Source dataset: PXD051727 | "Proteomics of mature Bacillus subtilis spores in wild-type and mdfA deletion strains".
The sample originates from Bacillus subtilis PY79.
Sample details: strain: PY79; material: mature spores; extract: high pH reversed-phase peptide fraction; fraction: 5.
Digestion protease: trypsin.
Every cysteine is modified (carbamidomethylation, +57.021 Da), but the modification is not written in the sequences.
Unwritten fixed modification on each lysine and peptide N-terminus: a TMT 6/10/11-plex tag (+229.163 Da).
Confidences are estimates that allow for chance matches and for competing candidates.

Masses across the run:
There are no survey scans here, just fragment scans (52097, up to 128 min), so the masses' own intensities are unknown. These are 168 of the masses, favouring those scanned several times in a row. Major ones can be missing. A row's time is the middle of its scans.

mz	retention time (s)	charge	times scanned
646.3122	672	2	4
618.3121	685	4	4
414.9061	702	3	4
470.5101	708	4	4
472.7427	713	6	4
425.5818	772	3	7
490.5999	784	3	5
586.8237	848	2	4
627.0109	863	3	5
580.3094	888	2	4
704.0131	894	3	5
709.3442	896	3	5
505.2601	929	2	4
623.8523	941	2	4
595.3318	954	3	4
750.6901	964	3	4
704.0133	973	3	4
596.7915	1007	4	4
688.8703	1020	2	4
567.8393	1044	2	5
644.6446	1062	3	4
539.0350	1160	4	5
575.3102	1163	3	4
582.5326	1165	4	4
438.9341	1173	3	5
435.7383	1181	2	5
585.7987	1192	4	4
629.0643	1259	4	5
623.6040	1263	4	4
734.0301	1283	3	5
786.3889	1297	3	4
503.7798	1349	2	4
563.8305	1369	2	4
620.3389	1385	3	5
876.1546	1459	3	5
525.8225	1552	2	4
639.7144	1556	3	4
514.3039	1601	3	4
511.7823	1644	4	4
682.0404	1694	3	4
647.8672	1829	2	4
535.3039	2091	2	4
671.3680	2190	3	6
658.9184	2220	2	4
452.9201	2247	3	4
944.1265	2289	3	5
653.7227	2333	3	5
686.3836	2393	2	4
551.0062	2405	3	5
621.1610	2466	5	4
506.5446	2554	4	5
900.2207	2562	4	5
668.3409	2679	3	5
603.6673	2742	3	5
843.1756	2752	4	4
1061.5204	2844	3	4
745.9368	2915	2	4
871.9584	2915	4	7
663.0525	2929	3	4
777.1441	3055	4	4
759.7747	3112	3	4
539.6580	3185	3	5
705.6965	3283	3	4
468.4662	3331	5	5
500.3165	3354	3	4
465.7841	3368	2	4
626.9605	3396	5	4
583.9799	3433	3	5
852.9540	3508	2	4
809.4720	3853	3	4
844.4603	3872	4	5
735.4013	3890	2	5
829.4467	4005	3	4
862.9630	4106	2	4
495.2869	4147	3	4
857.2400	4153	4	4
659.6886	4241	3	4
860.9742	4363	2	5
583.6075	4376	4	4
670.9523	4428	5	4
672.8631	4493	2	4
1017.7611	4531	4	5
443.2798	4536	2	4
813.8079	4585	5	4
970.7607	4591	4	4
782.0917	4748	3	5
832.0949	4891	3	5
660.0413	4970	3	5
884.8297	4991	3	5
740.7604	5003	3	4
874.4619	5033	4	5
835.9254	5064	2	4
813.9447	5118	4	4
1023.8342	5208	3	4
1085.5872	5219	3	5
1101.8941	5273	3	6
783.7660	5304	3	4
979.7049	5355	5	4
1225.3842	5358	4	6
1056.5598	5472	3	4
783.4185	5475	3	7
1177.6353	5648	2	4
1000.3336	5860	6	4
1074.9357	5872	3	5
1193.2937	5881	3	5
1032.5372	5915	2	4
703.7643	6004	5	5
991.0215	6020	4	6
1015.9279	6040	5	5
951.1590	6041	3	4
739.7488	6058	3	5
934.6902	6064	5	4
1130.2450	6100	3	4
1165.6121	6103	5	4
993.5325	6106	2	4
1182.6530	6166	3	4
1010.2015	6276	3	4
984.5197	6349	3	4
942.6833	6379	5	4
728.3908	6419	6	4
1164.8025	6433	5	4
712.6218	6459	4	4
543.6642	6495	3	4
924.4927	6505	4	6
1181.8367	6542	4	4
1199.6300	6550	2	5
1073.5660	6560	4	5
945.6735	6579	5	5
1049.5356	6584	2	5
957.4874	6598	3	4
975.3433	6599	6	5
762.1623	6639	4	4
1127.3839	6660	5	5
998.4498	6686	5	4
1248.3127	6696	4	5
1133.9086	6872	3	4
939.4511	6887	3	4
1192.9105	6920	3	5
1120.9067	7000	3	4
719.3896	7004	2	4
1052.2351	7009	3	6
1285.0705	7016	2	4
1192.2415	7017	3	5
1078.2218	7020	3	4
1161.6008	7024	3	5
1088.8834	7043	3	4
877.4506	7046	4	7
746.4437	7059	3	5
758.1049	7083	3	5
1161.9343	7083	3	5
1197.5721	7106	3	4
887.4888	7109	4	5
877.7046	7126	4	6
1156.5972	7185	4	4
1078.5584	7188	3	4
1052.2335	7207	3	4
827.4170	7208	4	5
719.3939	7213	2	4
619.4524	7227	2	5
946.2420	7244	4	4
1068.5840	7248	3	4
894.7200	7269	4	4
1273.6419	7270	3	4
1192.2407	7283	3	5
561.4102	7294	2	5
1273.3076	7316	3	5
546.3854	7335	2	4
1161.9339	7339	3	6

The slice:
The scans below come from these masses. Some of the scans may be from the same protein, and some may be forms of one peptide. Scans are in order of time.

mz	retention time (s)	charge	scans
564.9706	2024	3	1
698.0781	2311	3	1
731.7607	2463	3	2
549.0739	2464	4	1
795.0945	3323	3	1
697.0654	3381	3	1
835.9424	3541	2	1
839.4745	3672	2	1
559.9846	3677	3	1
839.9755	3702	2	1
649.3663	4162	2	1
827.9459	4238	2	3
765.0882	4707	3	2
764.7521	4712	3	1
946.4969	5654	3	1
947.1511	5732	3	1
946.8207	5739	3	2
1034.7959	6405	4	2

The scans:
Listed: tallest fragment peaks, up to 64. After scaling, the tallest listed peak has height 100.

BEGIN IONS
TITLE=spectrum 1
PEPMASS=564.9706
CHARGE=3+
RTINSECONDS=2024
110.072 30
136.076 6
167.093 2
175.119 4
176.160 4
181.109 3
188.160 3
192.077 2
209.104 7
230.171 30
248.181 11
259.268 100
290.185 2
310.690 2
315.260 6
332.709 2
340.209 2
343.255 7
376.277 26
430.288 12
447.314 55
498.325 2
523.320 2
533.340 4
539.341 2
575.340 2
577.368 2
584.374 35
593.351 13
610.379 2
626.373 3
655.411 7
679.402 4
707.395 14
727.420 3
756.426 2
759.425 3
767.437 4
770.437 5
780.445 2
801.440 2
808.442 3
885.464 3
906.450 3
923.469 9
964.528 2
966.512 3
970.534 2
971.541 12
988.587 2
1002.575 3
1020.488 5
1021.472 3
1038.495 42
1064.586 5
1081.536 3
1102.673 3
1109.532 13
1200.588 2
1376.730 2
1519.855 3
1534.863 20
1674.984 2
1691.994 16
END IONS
Best candidate: LSYNTDDAHAK
How sure: confident
Annotated peaks: 110.072 is imm(H), 136.076 is imm(Y), 181.109 is internal-AH-CO, 209.104 is internal-AH, 230.171 is tag ion, 315.260 is a1, 343.255 is b1, 376.277 is y1, 430.288 is b2, 447.314 is y2, 575.340 is b3-H2O, 584.374 is y3, 593.351 is b3, 655.411 is y4, 679.402 is a4, 707.395 is b4, 770.437 is y5, 780.445 is a5, 808.442 is b5, 885.464 is y6, 906.450 is b6-NH3, 923.469 is b6, 1020.488 is b7-H2O, 1021.472 is b7-NH3, 1038.495 is b7, 1081.536 is a8, 1109.532 is b8

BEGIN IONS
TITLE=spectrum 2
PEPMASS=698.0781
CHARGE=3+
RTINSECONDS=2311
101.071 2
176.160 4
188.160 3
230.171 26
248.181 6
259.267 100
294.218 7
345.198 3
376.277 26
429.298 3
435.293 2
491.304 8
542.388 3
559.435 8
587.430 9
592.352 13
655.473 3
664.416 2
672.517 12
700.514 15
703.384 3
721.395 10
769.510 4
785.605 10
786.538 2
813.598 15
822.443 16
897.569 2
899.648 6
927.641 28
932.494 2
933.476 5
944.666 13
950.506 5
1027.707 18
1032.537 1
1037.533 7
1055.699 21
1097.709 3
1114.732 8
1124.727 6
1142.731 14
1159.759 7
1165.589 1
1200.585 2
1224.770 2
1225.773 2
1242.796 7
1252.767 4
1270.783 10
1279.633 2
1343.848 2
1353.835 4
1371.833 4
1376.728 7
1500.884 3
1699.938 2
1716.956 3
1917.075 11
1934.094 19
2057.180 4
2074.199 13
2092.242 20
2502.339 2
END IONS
Best candidate: KLLNQSQTETDK
How sure: confident
Annotated peaks: 101.071 is imm(Q), 230.171 is tag ion, 294.218 is b1++, 376.277 is y1, 491.304 is y2, 559.435 is a1, 587.430 is b1, 592.352 is y3, 672.517 is a2, 700.514 is b2, 703.384 is y4-H2O, 721.395 is y4, 785.605 is a3, 813.598 is b3, 822.443 is y5, 899.648 is a4, 927.641 is b4, 932.494 is y6-H2O, 933.476 is y6-NH3, 950.506 is y6, 1027.707 is a5, 1037.533 is y7, 1055.699 is b5, 1114.732 is a6, 1124.727 is b6-H2O, 1142.731 is b6, 1165.589 is y8, 1242.796 is a7, 1270.783 is b7, 1279.633 is y9, 1343.848 is a8, 1353.835 is b8-H2O, 1371.833 is b8, 1500.884 is b9, 1699.938 is b11-NH3, 1716.956 is b11

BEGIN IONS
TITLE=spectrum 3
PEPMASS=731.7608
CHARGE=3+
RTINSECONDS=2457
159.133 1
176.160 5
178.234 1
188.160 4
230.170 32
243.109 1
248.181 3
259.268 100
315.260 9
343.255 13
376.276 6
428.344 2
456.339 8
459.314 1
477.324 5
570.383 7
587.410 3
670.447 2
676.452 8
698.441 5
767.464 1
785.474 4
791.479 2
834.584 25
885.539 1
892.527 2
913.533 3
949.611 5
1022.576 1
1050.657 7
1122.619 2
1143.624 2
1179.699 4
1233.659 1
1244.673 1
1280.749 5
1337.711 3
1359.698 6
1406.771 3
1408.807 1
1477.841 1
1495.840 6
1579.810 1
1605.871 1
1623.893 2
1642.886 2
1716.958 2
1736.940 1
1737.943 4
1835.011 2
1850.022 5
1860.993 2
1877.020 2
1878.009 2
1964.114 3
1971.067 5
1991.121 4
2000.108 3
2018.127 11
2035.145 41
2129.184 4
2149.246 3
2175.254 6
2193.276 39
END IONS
Best candidate: LLNQSQTETDKTK
How sure: confident
Annotated peaks: 230.170 is tag ion, 315.260 is a1, 343.255 is b1, 376.276 is y1, 428.344 is a2, 456.339 is b2, 459.314 is y2-H2O, 477.324 is y2, 570.383 is b3, 670.447 is a4, 698.441 is b4, 767.464 is b5-H2O, 785.474 is b5, 834.584 is y3, 885.539 is a6, 913.533 is b6, 949.611 is y4, 1050.657 is y5, 1143.624 is b8, 1179.699 is y6, 1244.673 is b9, 1280.749 is y7, 1359.698 is b10, 1408.807 is y8, 1477.841 is y9-H2O, 1495.840 is y9, 1623.893 is y10, 1716.958 is b11, 1737.943 is y11, 2193.276 is prec

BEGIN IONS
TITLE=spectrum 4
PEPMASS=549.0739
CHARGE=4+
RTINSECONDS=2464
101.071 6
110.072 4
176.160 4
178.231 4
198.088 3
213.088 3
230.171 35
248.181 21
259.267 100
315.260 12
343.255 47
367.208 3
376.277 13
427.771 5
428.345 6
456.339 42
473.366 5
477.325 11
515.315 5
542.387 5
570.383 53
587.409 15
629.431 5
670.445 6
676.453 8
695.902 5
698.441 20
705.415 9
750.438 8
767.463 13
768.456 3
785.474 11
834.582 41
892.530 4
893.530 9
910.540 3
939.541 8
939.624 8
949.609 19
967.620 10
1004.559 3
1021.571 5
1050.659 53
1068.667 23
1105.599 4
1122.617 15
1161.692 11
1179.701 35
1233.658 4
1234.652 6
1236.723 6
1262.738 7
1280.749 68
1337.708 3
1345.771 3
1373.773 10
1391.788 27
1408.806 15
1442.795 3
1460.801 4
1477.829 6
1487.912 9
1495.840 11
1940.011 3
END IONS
Same neutral mass as scan 3, at another charge and at about the same time. Recurring here: scan 3's y2, y3, y4, y5, y6, y7, y8 and y9.
Best candidate: LLNQSQTETDKTK
How sure: confident
Annotated peaks: 101.071 is imm(Q), 230.171 is tag ion, 315.260 is a1, 343.255 is b1, 376.277 is y1, 428.345 is a2, 456.339 is b2, 477.325 is y2, 542.387 is a3, 570.383 is b3, 670.445 is a4, 695.902 is y8-H2O++, 698.441 is b4, 767.463 is b5-H2O, 785.474 is b5, 834.582 is y3, 949.609 is y4, 1050.659 is y5, 1161.692 is y6-H2O, 1179.701 is y6, 1262.738 is y7-H2O, 1280.749 is y7, 1391.788 is y8-NH3, 1408.806 is y8, 1477.829 is y9-H2O, 1495.840 is y9

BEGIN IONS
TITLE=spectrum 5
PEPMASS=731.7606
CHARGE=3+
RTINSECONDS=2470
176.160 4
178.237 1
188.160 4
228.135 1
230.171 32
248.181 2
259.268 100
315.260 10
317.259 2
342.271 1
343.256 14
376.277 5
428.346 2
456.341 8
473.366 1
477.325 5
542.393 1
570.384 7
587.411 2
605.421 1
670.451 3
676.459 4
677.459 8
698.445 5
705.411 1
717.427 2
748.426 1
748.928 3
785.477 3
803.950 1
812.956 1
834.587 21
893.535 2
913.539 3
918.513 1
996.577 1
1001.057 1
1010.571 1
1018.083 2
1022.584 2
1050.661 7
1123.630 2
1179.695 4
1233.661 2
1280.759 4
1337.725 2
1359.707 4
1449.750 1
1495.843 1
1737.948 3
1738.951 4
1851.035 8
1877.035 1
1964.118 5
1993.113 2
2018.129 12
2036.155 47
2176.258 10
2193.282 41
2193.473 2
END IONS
The same precursor as scan 3 and at about the same time. Recurring here: scan 3's y1, y2, y3, y5, y6, y7, y9 and y11.
Best candidate: LLNQSQTETDKTK
How sure: confident
Annotated peaks: 230.171 is tag ion, 315.260 is a1, 343.256 is b1, 376.277 is y1, 428.346 is a2, 456.341 is b2, 477.325 is y2, 542.393 is a3, 570.384 is b3, 670.451 is a4, 698.445 is b4, 748.426 is y9++, 785.477 is b5, 803.950 is y10-NH3++, 834.587 is y3, 913.539 is b6, 996.577 is b7-H2O, 1050.661 is y5, 1179.695 is y6, 1280.759 is y7, 1359.707 is b10, 1495.843 is y9, 1737.948 is y11, 1738.951 is y11 isotope, 1851.035 is y12, 2193.282 is prec

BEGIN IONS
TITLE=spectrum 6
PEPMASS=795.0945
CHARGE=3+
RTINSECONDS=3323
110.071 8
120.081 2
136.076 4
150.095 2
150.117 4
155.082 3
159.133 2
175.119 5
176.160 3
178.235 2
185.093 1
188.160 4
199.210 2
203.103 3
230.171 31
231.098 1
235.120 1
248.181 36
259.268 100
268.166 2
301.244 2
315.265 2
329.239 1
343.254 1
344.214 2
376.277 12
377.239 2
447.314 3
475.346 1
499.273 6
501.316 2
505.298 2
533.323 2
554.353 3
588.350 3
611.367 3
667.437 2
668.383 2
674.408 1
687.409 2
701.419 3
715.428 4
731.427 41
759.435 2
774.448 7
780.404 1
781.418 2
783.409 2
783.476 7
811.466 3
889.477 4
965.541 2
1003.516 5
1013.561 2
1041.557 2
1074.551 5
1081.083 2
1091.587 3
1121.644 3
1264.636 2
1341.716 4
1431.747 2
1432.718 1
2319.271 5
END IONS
Best candidate: TEPFSLHPGLANDSVSGGVIR picked at isotope +1
How sure: fairly confident
Annotated peaks: 110.071 is imm(H), 120.081 is imm(F), 175.119 is y1, 230.171 is tag ion, 344.214 is y7++, 501.316 is y5, 588.350 is y6, 687.409 is y7, 774.448 is y8, 889.477 is y9, 1003.516 is y10, 1013.561 is a7, 1041.557 is b7, 1074.551 is y11, 1341.716 is y14

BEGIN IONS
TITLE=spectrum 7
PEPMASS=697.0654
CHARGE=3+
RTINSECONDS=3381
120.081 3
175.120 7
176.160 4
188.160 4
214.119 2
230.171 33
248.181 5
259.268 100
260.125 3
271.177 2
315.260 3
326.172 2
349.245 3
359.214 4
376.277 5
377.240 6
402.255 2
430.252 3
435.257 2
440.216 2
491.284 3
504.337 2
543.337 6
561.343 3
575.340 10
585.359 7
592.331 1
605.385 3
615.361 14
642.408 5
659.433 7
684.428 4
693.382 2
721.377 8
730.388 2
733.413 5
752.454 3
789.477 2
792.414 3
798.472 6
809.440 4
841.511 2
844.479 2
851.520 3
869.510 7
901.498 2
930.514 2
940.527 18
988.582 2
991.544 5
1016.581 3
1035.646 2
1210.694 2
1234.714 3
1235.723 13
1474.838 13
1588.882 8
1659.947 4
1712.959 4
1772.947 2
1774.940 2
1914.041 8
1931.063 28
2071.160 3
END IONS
Best candidate: FNTEAKPLDNVNIR
How sure: confident
Annotated peaks: 120.081 is imm(F), 175.120 is y1, 230.171 is tag ion, 271.177 is y2-NH3, 326.172 is internal-PLD, 349.245 is a1, 377.240 is b1, 440.216 is internal-PLDN, 491.284 is b2, 575.340 is b6++, 592.331 is b3, 615.361 is y5, 693.382 is a4, 721.377 is b4, 730.388 is y6, 792.414 is b5, 844.479 is b11++, 901.498 is b12++, 940.527 is y8, 1474.838 is b9, 1588.882 is b10, 1712.959 is y13

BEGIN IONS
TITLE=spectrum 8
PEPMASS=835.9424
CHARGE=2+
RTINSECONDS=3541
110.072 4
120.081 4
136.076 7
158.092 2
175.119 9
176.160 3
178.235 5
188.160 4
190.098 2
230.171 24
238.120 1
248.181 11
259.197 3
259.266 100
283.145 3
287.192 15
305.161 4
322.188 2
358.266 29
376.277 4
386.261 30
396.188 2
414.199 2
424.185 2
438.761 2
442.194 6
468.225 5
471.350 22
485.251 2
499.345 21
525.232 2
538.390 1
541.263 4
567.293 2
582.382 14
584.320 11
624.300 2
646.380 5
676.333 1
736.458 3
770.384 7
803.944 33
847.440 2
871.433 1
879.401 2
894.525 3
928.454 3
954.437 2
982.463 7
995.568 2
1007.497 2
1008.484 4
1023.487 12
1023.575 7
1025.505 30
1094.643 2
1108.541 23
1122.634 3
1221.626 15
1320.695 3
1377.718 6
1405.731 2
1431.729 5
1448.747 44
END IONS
Best candidate: GVIM[Oxidation]PGTGEVYFR
How sure: confident
Annotated peaks: 120.081 is imm(F), 136.076 is imm(Y), 158.092 is y1-NH3, 175.119 is y1, 230.171 is tag ion, 259.197 is a1, 287.192 is b1, 305.161 is y2-NH3, 322.188 is y2, 358.266 is a2, 386.261 is b2, 442.194 is internal-PGTGE, 468.225 is y3-NH3, 471.350 is a3, 485.251 is y3, 499.345 is b3, 541.263 is internal-PGTGEV, 567.293 is y4-NH3, 582.382 is b4-CH4SO, 584.320 is y4, 646.380 is b4, 736.458 is b6-CH4SO, 770.384 is y6, 803.944 is prec-CH4SO++, 871.433 is y7, 894.525 is b8-CH4SO, 928.454 is y8, 1007.497 is y9-H2O, 1008.484 is y9-NH3, 1023.575 is b9-CH4SO, 1025.505 is y9, 1108.541 is y10-CH4SO, 1122.634 is b10-CH4SO, 1221.626 is y11-CH4SO, 1320.695 is y12-CH4SO

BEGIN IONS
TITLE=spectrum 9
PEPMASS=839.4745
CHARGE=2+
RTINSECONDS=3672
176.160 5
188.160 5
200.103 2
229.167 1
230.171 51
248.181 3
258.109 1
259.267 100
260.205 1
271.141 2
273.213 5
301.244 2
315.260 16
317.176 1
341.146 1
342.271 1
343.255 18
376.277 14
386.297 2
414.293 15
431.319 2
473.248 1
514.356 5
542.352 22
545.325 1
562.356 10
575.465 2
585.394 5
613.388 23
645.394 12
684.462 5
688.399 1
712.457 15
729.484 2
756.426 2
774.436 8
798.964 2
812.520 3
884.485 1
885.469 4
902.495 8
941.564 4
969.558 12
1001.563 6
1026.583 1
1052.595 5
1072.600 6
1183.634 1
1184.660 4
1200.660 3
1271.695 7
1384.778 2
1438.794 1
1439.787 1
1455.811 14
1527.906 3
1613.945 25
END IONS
Best candidate: IAQAVQEM[Oxidation]WK
How sure: leaning
Also possible: LAQAVQEM[Oxidation]WK, doubtful
I/L variants: identical fragment masses.
Annotated peaks, assuming the first: 230.171 is tag ion, 271.141 is internal-AQA, 315.260 is a1, 343.255 is b1, 376.277 is y1, 386.297 is a2, 414.293 is b2, 514.356 is a3, 542.352 is b3, 545.325 is y2-NH3, 562.356 is y2, 585.394 is a4, 613.388 is b4, 645.394 is y3-CH4SO, 684.462 is a5, 712.457 is b5, 774.436 is y4-CH4SO, 902.495 is y5-CH4SO, 941.564 is a7, 969.558 is b7, 1001.563 is y6-CH4SO, 1052.595 is b8-CH4SO, 1072.600 is y7-CH4SO, 1200.660 is y8-CH4SO, 1271.695 is y9-CH4SO

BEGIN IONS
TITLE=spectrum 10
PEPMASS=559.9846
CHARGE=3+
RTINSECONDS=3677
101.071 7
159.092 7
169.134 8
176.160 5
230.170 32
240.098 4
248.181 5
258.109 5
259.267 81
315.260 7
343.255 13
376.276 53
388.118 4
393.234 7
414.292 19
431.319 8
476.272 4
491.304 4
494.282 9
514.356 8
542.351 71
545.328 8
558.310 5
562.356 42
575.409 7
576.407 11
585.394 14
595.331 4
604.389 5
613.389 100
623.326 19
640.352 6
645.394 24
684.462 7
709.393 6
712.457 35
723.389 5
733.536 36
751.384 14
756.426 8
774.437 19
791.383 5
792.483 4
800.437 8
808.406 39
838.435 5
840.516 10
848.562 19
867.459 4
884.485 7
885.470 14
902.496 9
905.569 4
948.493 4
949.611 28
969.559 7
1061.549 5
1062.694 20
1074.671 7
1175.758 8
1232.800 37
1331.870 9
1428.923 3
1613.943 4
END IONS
Best candidate: IAQAVQEM[Oxidation]WK
How sure: leaning
Also possible: LAQAVQEM[Oxidation]WK, doubtful
I/L variants: identical fragment masses.
Annotated peaks, assuming the first: 101.071 is imm(Q), 159.092 is imm(W), 230.170 is tag ion, 315.260 is a1, 343.255 is b1, 376.276 is y1, 414.292 is b2, 514.356 is a3, 542.351 is b3, 545.328 is y2-NH3, 562.356 is y2, 585.394 is a4, 613.389 is b4, 645.394 is y3-CH4SO, 684.462 is a5, 709.393 is y3, 712.457 is b5, 774.437 is y4-CH4SO, 838.435 is y4, 840.516 is b6, 902.496 is y5-CH4SO, 969.559 is b7

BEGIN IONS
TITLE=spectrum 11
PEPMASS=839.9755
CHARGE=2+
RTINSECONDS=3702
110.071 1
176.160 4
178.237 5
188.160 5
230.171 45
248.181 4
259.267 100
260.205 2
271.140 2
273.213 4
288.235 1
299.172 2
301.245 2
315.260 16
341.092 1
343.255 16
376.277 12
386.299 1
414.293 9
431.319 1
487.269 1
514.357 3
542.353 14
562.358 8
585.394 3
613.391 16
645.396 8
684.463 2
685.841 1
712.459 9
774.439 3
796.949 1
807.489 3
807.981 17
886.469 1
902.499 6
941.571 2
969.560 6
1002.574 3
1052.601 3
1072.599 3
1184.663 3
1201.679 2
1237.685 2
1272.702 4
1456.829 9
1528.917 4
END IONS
Best candidate: IAQAVQEM[Oxidation]WK picked at isotope +1
How sure: fairly confident
Also possible: LAQAVQEM[Oxidation]WK picked at isotope +1, doubtful
I/L variants: identical fragment masses.
Annotated peaks, assuming the first: 230.171 is tag ion, 271.140 is internal-AQA, 299.172 is internal-QAV, 315.260 is a1, 343.255 is b1, 376.277 is y1, 386.299 is a2, 414.293 is b2, 514.357 is a3, 542.353 is b3, 562.358 is y2, 585.394 is a4, 613.391 is b4, 645.396 is y3-CH4SO, 684.463 is a5, 712.459 is b5, 774.439 is y4-CH4SO, 902.499 is y5-CH4SO, 941.571 is a7, 969.560 is b7, 1052.601 is b8-CH4SO, 1072.599 is y7-CH4SO

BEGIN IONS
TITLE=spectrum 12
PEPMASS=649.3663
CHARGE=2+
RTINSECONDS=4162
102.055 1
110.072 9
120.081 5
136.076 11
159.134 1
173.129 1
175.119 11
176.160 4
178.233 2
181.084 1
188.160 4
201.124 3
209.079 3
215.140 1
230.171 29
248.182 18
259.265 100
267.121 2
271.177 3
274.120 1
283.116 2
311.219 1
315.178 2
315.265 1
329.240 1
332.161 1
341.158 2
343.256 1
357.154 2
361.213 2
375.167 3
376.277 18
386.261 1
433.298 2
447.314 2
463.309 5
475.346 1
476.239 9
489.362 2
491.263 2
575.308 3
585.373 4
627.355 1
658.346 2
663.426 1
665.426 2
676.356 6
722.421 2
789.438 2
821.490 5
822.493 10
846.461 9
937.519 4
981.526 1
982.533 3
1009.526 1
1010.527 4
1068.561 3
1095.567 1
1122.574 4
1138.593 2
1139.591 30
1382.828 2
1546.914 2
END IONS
Best candidate: MDVTLGYLR picked at isotope +1
How sure: confident
Annotated peaks: 136.076 is imm(Y), 175.119 is y1, 230.171 is tag ion, 271.177 is y2-NH3, 361.213 is b1, 476.239 is b2, 491.263 is y4-NH3, 575.308 is b3, 658.346 is b4-H2O, 676.356 is b4, 722.421 is y6, 789.438 is b5, 821.490 is y7, 822.493 is y7 isotope, 846.461 is b6, 981.526 is a7, 982.533 is a7 isotope, 1009.526 is b7, 1010.527 is b7 isotope

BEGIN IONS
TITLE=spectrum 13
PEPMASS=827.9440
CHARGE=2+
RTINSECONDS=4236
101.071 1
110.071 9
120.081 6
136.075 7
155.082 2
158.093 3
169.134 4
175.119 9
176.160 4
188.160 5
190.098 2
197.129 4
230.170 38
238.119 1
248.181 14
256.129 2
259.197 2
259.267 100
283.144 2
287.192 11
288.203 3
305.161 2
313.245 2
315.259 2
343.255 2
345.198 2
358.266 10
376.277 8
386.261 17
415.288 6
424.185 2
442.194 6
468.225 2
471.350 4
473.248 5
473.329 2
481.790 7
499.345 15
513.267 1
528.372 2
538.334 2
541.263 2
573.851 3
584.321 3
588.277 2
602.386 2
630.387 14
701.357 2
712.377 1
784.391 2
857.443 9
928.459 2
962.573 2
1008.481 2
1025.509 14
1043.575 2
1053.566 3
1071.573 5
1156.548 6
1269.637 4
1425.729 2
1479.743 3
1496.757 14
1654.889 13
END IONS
Against scan 8, the neutral mass is about 16.00 Da lighter. Recurring here: that scan's b1, b2, b3, y1, y4, y8 and y9. Shifted by that mass: scan 8's b4 to 630.387.
Best candidate: GVIMPGTGEVYFR
How sure: confident
Annotated peaks: 120.081 is imm(F), 136.075 is imm(Y), 158.093 is y1-NH3, 175.119 is y1, 230.170 is tag ion, 238.119 is internal-PGT-H2O, 256.129 is internal-PGT, 259.197 is a1, 287.192 is b1, 305.161 is y2-NH3, 358.266 is a2, 386.261 is b2, 442.194 is internal-PGTGE, 468.225 is y3-NH3, 471.350 is a3, 499.345 is b3, 541.263 is internal-PGTGEV, 584.321 is y4, 630.387 is b4, 928.459 is y8, 1008.481 is y9-NH3, 1025.509 is y9, 1043.575 is a9, 1053.566 is b9-H2O, 1071.573 is b9, 1156.548 is y10, 1269.637 is y11, 1654.889 is prec

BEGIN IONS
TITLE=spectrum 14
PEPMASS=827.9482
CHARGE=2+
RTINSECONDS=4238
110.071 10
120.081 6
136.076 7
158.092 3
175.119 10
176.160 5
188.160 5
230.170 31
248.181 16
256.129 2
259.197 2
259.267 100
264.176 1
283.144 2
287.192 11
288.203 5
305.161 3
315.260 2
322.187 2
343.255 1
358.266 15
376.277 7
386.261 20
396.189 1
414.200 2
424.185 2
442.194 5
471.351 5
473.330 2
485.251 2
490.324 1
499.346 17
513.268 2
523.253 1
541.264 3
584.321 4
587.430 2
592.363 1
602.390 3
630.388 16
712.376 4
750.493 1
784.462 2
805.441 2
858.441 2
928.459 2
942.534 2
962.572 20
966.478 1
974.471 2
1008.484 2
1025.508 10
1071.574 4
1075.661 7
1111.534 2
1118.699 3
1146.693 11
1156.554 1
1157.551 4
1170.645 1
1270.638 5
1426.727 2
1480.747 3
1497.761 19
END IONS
Same precursor as scan 13 and at about the same time. Shared peaks include scan 13's b3, b4, b9, y1, y4, y8, y9 and y10.
Best candidate: GVIMPGTGEVYFR
How sure: confident
Annotated peaks: 120.081 is imm(F), 136.076 is imm(Y), 158.092 is y1-NH3, 175.119 is y1, 230.170 is tag ion, 256.129 is internal-PGT, 259.197 is a1, 287.192 is b1, 305.161 is y2-NH3, 322.187 is y2, 358.266 is a2, 386.261 is b2, 442.194 is internal-PGTGE, 471.351 is a3, 485.251 is y3, 499.346 is b3, 541.264 is internal-PGTGEV, 584.321 is y4, 602.390 is a4, 630.388 is b4, 784.462 is b6, 928.459 is y8, 942.534 is b8, 1008.484 is y9-NH3, 1025.508 is y9, 1071.574 is b9, 1156.554 is y10, 1170.645 is b10
Apparently also in the isolation window: KYPDLAIIHFDAHTDLR, 3+, precursor 828.47. Ions: 288.203 is y2, 712.376 is y6, 750.493 is b2, 962.572 is b4, 974.471 is y8, 1075.661 is b5, 1111.534 is y9, 1146.693 is b6

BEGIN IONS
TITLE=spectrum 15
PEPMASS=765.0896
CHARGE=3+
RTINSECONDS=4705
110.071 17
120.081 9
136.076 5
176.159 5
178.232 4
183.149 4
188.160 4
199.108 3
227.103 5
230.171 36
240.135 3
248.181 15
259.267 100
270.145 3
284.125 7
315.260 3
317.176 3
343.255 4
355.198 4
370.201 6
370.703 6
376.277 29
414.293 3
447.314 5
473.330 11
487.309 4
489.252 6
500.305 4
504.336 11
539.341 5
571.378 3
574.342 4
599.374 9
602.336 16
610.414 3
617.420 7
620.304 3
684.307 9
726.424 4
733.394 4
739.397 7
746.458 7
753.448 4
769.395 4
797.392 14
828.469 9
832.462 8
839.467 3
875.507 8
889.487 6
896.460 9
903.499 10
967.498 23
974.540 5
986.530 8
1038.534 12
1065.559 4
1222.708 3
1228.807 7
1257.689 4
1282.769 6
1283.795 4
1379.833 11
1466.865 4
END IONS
Best candidate: DGSLHVEPIAGVYWYK picked at isotope +1
How sure: leaning
Annotated peaks: 110.071 is imm(H), 136.076 is imm(Y), 230.171 is tag ion, 370.201 is b5++, 370.703 is b5++ isotope, 376.277 is y1, 489.252 is b3, 539.341 is y2, 574.342 is a4, 602.336 is b4, 739.397 is b5, 967.498 is b7, 974.540 is y15++

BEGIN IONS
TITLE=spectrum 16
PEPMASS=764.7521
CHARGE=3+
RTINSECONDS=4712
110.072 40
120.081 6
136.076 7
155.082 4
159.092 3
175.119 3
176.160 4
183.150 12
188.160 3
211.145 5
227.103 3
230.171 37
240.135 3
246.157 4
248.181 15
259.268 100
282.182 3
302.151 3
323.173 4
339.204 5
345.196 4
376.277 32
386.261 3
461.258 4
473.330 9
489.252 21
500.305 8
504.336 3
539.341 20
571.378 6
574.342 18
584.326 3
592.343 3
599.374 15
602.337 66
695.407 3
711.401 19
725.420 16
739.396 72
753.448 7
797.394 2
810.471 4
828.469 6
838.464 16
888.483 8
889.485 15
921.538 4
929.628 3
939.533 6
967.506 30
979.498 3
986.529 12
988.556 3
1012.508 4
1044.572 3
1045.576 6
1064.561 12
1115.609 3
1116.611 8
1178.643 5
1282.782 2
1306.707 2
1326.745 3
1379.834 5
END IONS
Best candidate: DGSLHVEPIAGVYWYK
How sure: confident
Annotated peaks: 110.072 is imm(H), 136.076 is imm(Y), 159.092 is imm(W), 183.150 is internal-PI-CO, 211.145 is internal-PI, 227.103 is internal-EP, 230.171 is tag ion, 282.182 is internal-PIA, 339.204 is internal-PIAG, 345.196 is b1, 376.277 is y1, 461.258 is a3, 489.252 is b3, 539.341 is y2, 574.342 is a4, 584.326 is b4-H2O, 602.337 is b4, 711.401 is a5, 725.420 is y3, 739.396 is b5, 810.471 is a6, 838.464 is b6, 888.483 is y4, 967.506 is b7, 1044.572 is y6, 1064.561 is b8, 1115.609 is y7

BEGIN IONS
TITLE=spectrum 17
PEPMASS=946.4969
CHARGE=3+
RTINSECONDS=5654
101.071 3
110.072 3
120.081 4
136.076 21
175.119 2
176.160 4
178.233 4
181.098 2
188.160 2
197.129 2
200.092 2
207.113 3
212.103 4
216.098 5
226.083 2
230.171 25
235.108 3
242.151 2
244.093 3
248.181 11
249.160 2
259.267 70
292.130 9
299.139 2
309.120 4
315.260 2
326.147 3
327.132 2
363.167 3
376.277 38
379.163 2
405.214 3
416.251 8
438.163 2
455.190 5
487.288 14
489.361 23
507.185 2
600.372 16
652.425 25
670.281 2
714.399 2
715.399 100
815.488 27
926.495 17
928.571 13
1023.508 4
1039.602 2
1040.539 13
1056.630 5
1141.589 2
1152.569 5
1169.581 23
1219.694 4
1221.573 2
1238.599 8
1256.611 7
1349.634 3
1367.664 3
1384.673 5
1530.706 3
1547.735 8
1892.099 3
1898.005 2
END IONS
Best candidate: WALDPNNESQYAYQLYYIK
How sure: fairly confident
Annotated peaks: 101.071 is imm(Q), 136.076 is imm(Y), 207.113 is internal-YA-CO, 212.103 is internal-PN, 216.098 is internal-SQ, 226.083 is internal-NE-H2O, 230.171 is tag ion, 235.108 is internal-YA, 242.151 is internal-QL, 244.093 is internal-NE, 292.130 is internal-QY, 299.139 is internal-YY-CO, 326.147 is internal-PNN, 327.132 is internal-YY, 363.167 is internal-QYA, 376.277 is y1, 379.163 is internal-SQY, 405.214 is internal-YQL, 416.251 is b1, 455.190 is internal-PNNE, 487.288 is b2, 489.361 is y2, 600.372 is b3, 652.425 is y3, 670.281 is internal-PNNESQ, 715.399 is b4, 815.488 is y4, 926.495 is b6, 928.571 is y5, 1023.508 is b7-NH3, 1039.602 is y6-NH3, 1040.539 is b7, 1056.630 is y6, 1141.589 is a8, 1169.581 is b8, 1219.694 is y7, 1238.599 is b9-H2O, 1256.611 is b9, 1384.673 is b10, 1530.706 is b11-NH3, 1547.735 is b11

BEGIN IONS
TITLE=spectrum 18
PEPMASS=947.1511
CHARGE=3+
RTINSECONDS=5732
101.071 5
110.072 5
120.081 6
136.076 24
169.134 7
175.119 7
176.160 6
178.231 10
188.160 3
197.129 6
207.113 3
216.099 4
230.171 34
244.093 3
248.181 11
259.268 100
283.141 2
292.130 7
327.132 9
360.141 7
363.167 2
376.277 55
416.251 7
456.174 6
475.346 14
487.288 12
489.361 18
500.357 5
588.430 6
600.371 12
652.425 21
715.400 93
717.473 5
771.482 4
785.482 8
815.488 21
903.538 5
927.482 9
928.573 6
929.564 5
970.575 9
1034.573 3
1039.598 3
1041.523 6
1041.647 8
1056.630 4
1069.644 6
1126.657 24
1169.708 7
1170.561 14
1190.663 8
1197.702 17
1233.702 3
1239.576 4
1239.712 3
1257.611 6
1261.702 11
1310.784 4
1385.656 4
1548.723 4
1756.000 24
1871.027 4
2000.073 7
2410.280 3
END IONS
Best candidate: WALDPN[Deamidated]NESQYAYQLYYIK picked at isotope +1
How sure: fairly confident
Annotated peaks: 101.071 is imm(Q), 136.076 is imm(Y), 216.099 is internal-SQ, 230.171 is tag ion, 244.093 is internal-NE, 292.130 is internal-QY, 327.132 is internal-PN[Deamidated]N, 363.167 is internal-QYA, 376.277 is y1, 416.251 is b1, 456.174 is internal-PN[Deamidated]NE, 487.288 is b2, 489.361 is y2, 600.371 is b3, 652.425 is y3, 715.400 is b4, 815.488 is y4, 927.482 is b6, 928.573 is y5, 1039.598 is y6-NH3, 1041.523 is b7, 1056.630 is y6, 1170.561 is b8, 1385.656 is b10, 1548.723 is b11

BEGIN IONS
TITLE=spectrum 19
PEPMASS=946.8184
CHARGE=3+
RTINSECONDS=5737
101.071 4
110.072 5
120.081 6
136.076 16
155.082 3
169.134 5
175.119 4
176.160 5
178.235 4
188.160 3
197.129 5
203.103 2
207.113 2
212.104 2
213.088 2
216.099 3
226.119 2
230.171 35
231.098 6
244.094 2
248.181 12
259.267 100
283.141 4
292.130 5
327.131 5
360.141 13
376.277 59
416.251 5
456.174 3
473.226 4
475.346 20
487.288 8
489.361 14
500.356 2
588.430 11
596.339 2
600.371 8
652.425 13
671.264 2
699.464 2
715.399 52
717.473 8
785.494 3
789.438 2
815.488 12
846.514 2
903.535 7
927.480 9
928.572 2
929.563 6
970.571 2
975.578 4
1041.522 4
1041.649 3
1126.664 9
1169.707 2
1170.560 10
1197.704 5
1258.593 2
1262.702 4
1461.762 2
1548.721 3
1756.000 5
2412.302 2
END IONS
Relative to scan 17, this peptide measures about 0.96 Da heavier. Shared peaks include that scan's b2, b3, b4, y1, y2, y3, y4 and y5. Moved by the same mass: that scan's b6 to 927.480, b7 to 1041.522, b8 to 1170.560, b11 to 1548.721.
Best candidate: WALDPN[Deamidated]NESQYAYQLYYIK
How sure: fairly confident
Annotated peaks: 101.071 is imm(Q), 136.076 is imm(Y), 230.171 is tag ion, 327.131 is internal-PN[Deamidated]N, 376.277 is y1, 416.251 is b1, 456.174 is internal-PN[Deamidated]NE, 487.288 is b2, 489.361 is y2, 600.371 is b3, 652.425 is y3, 671.264 is internal-PN[Deamidated]NESQ, 715.399 is b4, 815.488 is y4, 927.480 is b6, 928.572 is y5, 1041.522 is b7, 1170.560 is b8, 1548.721 is b11

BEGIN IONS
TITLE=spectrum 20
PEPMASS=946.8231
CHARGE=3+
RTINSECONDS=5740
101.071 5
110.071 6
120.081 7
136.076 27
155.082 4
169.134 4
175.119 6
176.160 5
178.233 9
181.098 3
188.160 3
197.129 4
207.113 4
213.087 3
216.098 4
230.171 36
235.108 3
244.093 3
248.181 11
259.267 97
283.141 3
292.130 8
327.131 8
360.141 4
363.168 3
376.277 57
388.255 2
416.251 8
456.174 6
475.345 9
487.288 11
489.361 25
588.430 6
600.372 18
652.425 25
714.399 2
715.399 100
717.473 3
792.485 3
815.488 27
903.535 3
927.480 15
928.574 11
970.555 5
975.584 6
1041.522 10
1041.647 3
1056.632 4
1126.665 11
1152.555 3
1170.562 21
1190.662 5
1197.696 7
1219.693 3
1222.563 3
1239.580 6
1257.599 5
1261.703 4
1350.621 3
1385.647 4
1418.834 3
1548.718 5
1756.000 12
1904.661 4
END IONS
Same precursor as scan 19 and at about the same time. Recurring here: that scan's b7, b8, b11, y1, y2, y3, y4 and y5.
Best candidate: WALDPN[Deamidated]NESQYAYQLYYIK
How sure: fairly confident
Annotated peaks: 101.071 is imm(Q), 136.076 is imm(Y), 207.113 is internal-YA-CO, 213.087 is internal-DP, 216.098 is internal-SQ, 230.171 is tag ion, 235.108 is internal-YA, 244.093 is internal-NE, 292.130 is internal-QY, 327.131 is internal-PN[Deamidated]N, 363.168 is internal-QYA, 376.277 is y1, 388.255 is a1, 416.251 is b1, 456.174 is internal-PN[Deamidated]NE, 487.288 is b2, 489.361 is y2, 600.372 is b3, 652.425 is y3, 715.399 is b4, 815.488 is y4, 927.480 is b6, 928.574 is y5, 1041.522 is b7, 1056.632 is y6, 1152.555 is b8-H2O, 1170.562 is b8, 1219.693 is y7, 1239.580 is b9-H2O, 1257.599 is b9, 1385.647 is b10, 1548.718 is b11

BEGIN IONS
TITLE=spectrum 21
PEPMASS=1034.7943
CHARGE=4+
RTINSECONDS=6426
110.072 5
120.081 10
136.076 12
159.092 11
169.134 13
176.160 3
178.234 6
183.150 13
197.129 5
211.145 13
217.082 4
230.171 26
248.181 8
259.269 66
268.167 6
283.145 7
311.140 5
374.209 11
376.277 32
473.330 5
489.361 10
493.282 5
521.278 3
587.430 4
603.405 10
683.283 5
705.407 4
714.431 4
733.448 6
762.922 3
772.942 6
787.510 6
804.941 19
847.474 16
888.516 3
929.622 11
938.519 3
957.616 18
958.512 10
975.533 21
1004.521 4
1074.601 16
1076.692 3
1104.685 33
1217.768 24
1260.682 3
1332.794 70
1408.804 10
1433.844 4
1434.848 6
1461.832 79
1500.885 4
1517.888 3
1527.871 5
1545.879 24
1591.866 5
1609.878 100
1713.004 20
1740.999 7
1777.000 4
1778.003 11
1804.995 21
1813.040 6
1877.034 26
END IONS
Best candidate: KAEGIFIDEM[Oxidation]PVAPIYFYTDTWVQDENLK
How sure: confident
Annotated peaks: 120.081 is imm(F), 136.076 is imm(Y), 159.092 is imm(W), 169.134 is internal-PV-CO, 183.150 is internal-PI-CO, 197.129 is internal-PV, 211.145 is internal-PI, 217.082 is internal-TD, 230.171 is tag ion, 268.167 is internal-PVA, 283.145 is internal-YF-CO, 311.140 is internal-YF, 374.209 is internal-PIY, 376.277 is y1, 489.361 is y2, 521.278 is internal-PIYF, 587.430 is b1, 603.405 is y3, 714.431 is y4-H2O, 787.510 is b3, 804.941 is b10++, 847.474 is y5, 929.622 is a5, 938.519 is b13++, 957.616 is b5, 958.512 is y6-NH3, 975.533 is y6, 1074.601 is y7, 1076.692 is a6, 1104.685 is b6, 1217.768 is b7, 1260.682 is y8, 1332.794 is b8, 1433.844 is a9, 1434.848 is a9 isotope, 1461.832 is b9, 1740.999 is b12-CH4SO, 1777.000 is a12, 1804.995 is b12

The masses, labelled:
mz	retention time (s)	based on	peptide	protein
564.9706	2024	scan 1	LSYNTDDAHAK	oppA
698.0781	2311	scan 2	KLLNQSQTETDK	oppA
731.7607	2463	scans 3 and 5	LLNQSQTETDKTK	oppA
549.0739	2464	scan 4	LLNQSQTETDKTK	oppA
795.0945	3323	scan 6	TEPFSLHPGLANDSVSGGVIR picked at isotope +1	oppA
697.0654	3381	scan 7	FNTEAKPLDNVNIR	oppA
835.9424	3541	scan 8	GVIM[Oxidation]PGTGEVYFR	oppA
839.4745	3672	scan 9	IAQAVQEM[Oxidation]WK (I or L uncertain)	oppA
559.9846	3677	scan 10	IAQAVQEM[Oxidation]WK (I or L uncertain)	oppA
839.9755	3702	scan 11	IAQAVQEM[Oxidation]WK picked at isotope +1	oppA
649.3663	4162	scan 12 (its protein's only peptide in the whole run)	MDVTLGYLR picked at isotope +1	csgA (rests on one peptide)
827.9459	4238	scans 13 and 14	GVIMPGTGEVYFR	oppA
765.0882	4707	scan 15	DGSLHVEPIAGVYWYK picked at isotope +1 (uncertain)	oppA, if the peptide is right
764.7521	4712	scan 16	DGSLHVEPIAGVYWYK	oppA
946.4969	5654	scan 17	WALDPNNESQYAYQLYYIK	oppA
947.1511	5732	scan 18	WALDPN[Deamidated]NESQYAYQLYYIK picked at isotope +1	oppA
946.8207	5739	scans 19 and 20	WALDPN[Deamidated]NESQYAYQLYYIK	oppA
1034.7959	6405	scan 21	KAEGIFIDEM[Oxidation]PVAPIYFYTDTWVQDENLK	oppA

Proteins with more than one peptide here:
- Scans 1, 2, 3, 4, 5, 6, 7, 8, 9, 10, 11, 13, 14, 16, 17, 18, 19, 20 and 21: 10 peptides of Oligopeptide-binding protein OppA (oppA, P24141). These scans cover residues 48-68, 127-145, 289-318, 393-413, 479-492 and 499-540 of its 545 residues. Scan 15 may belong here too.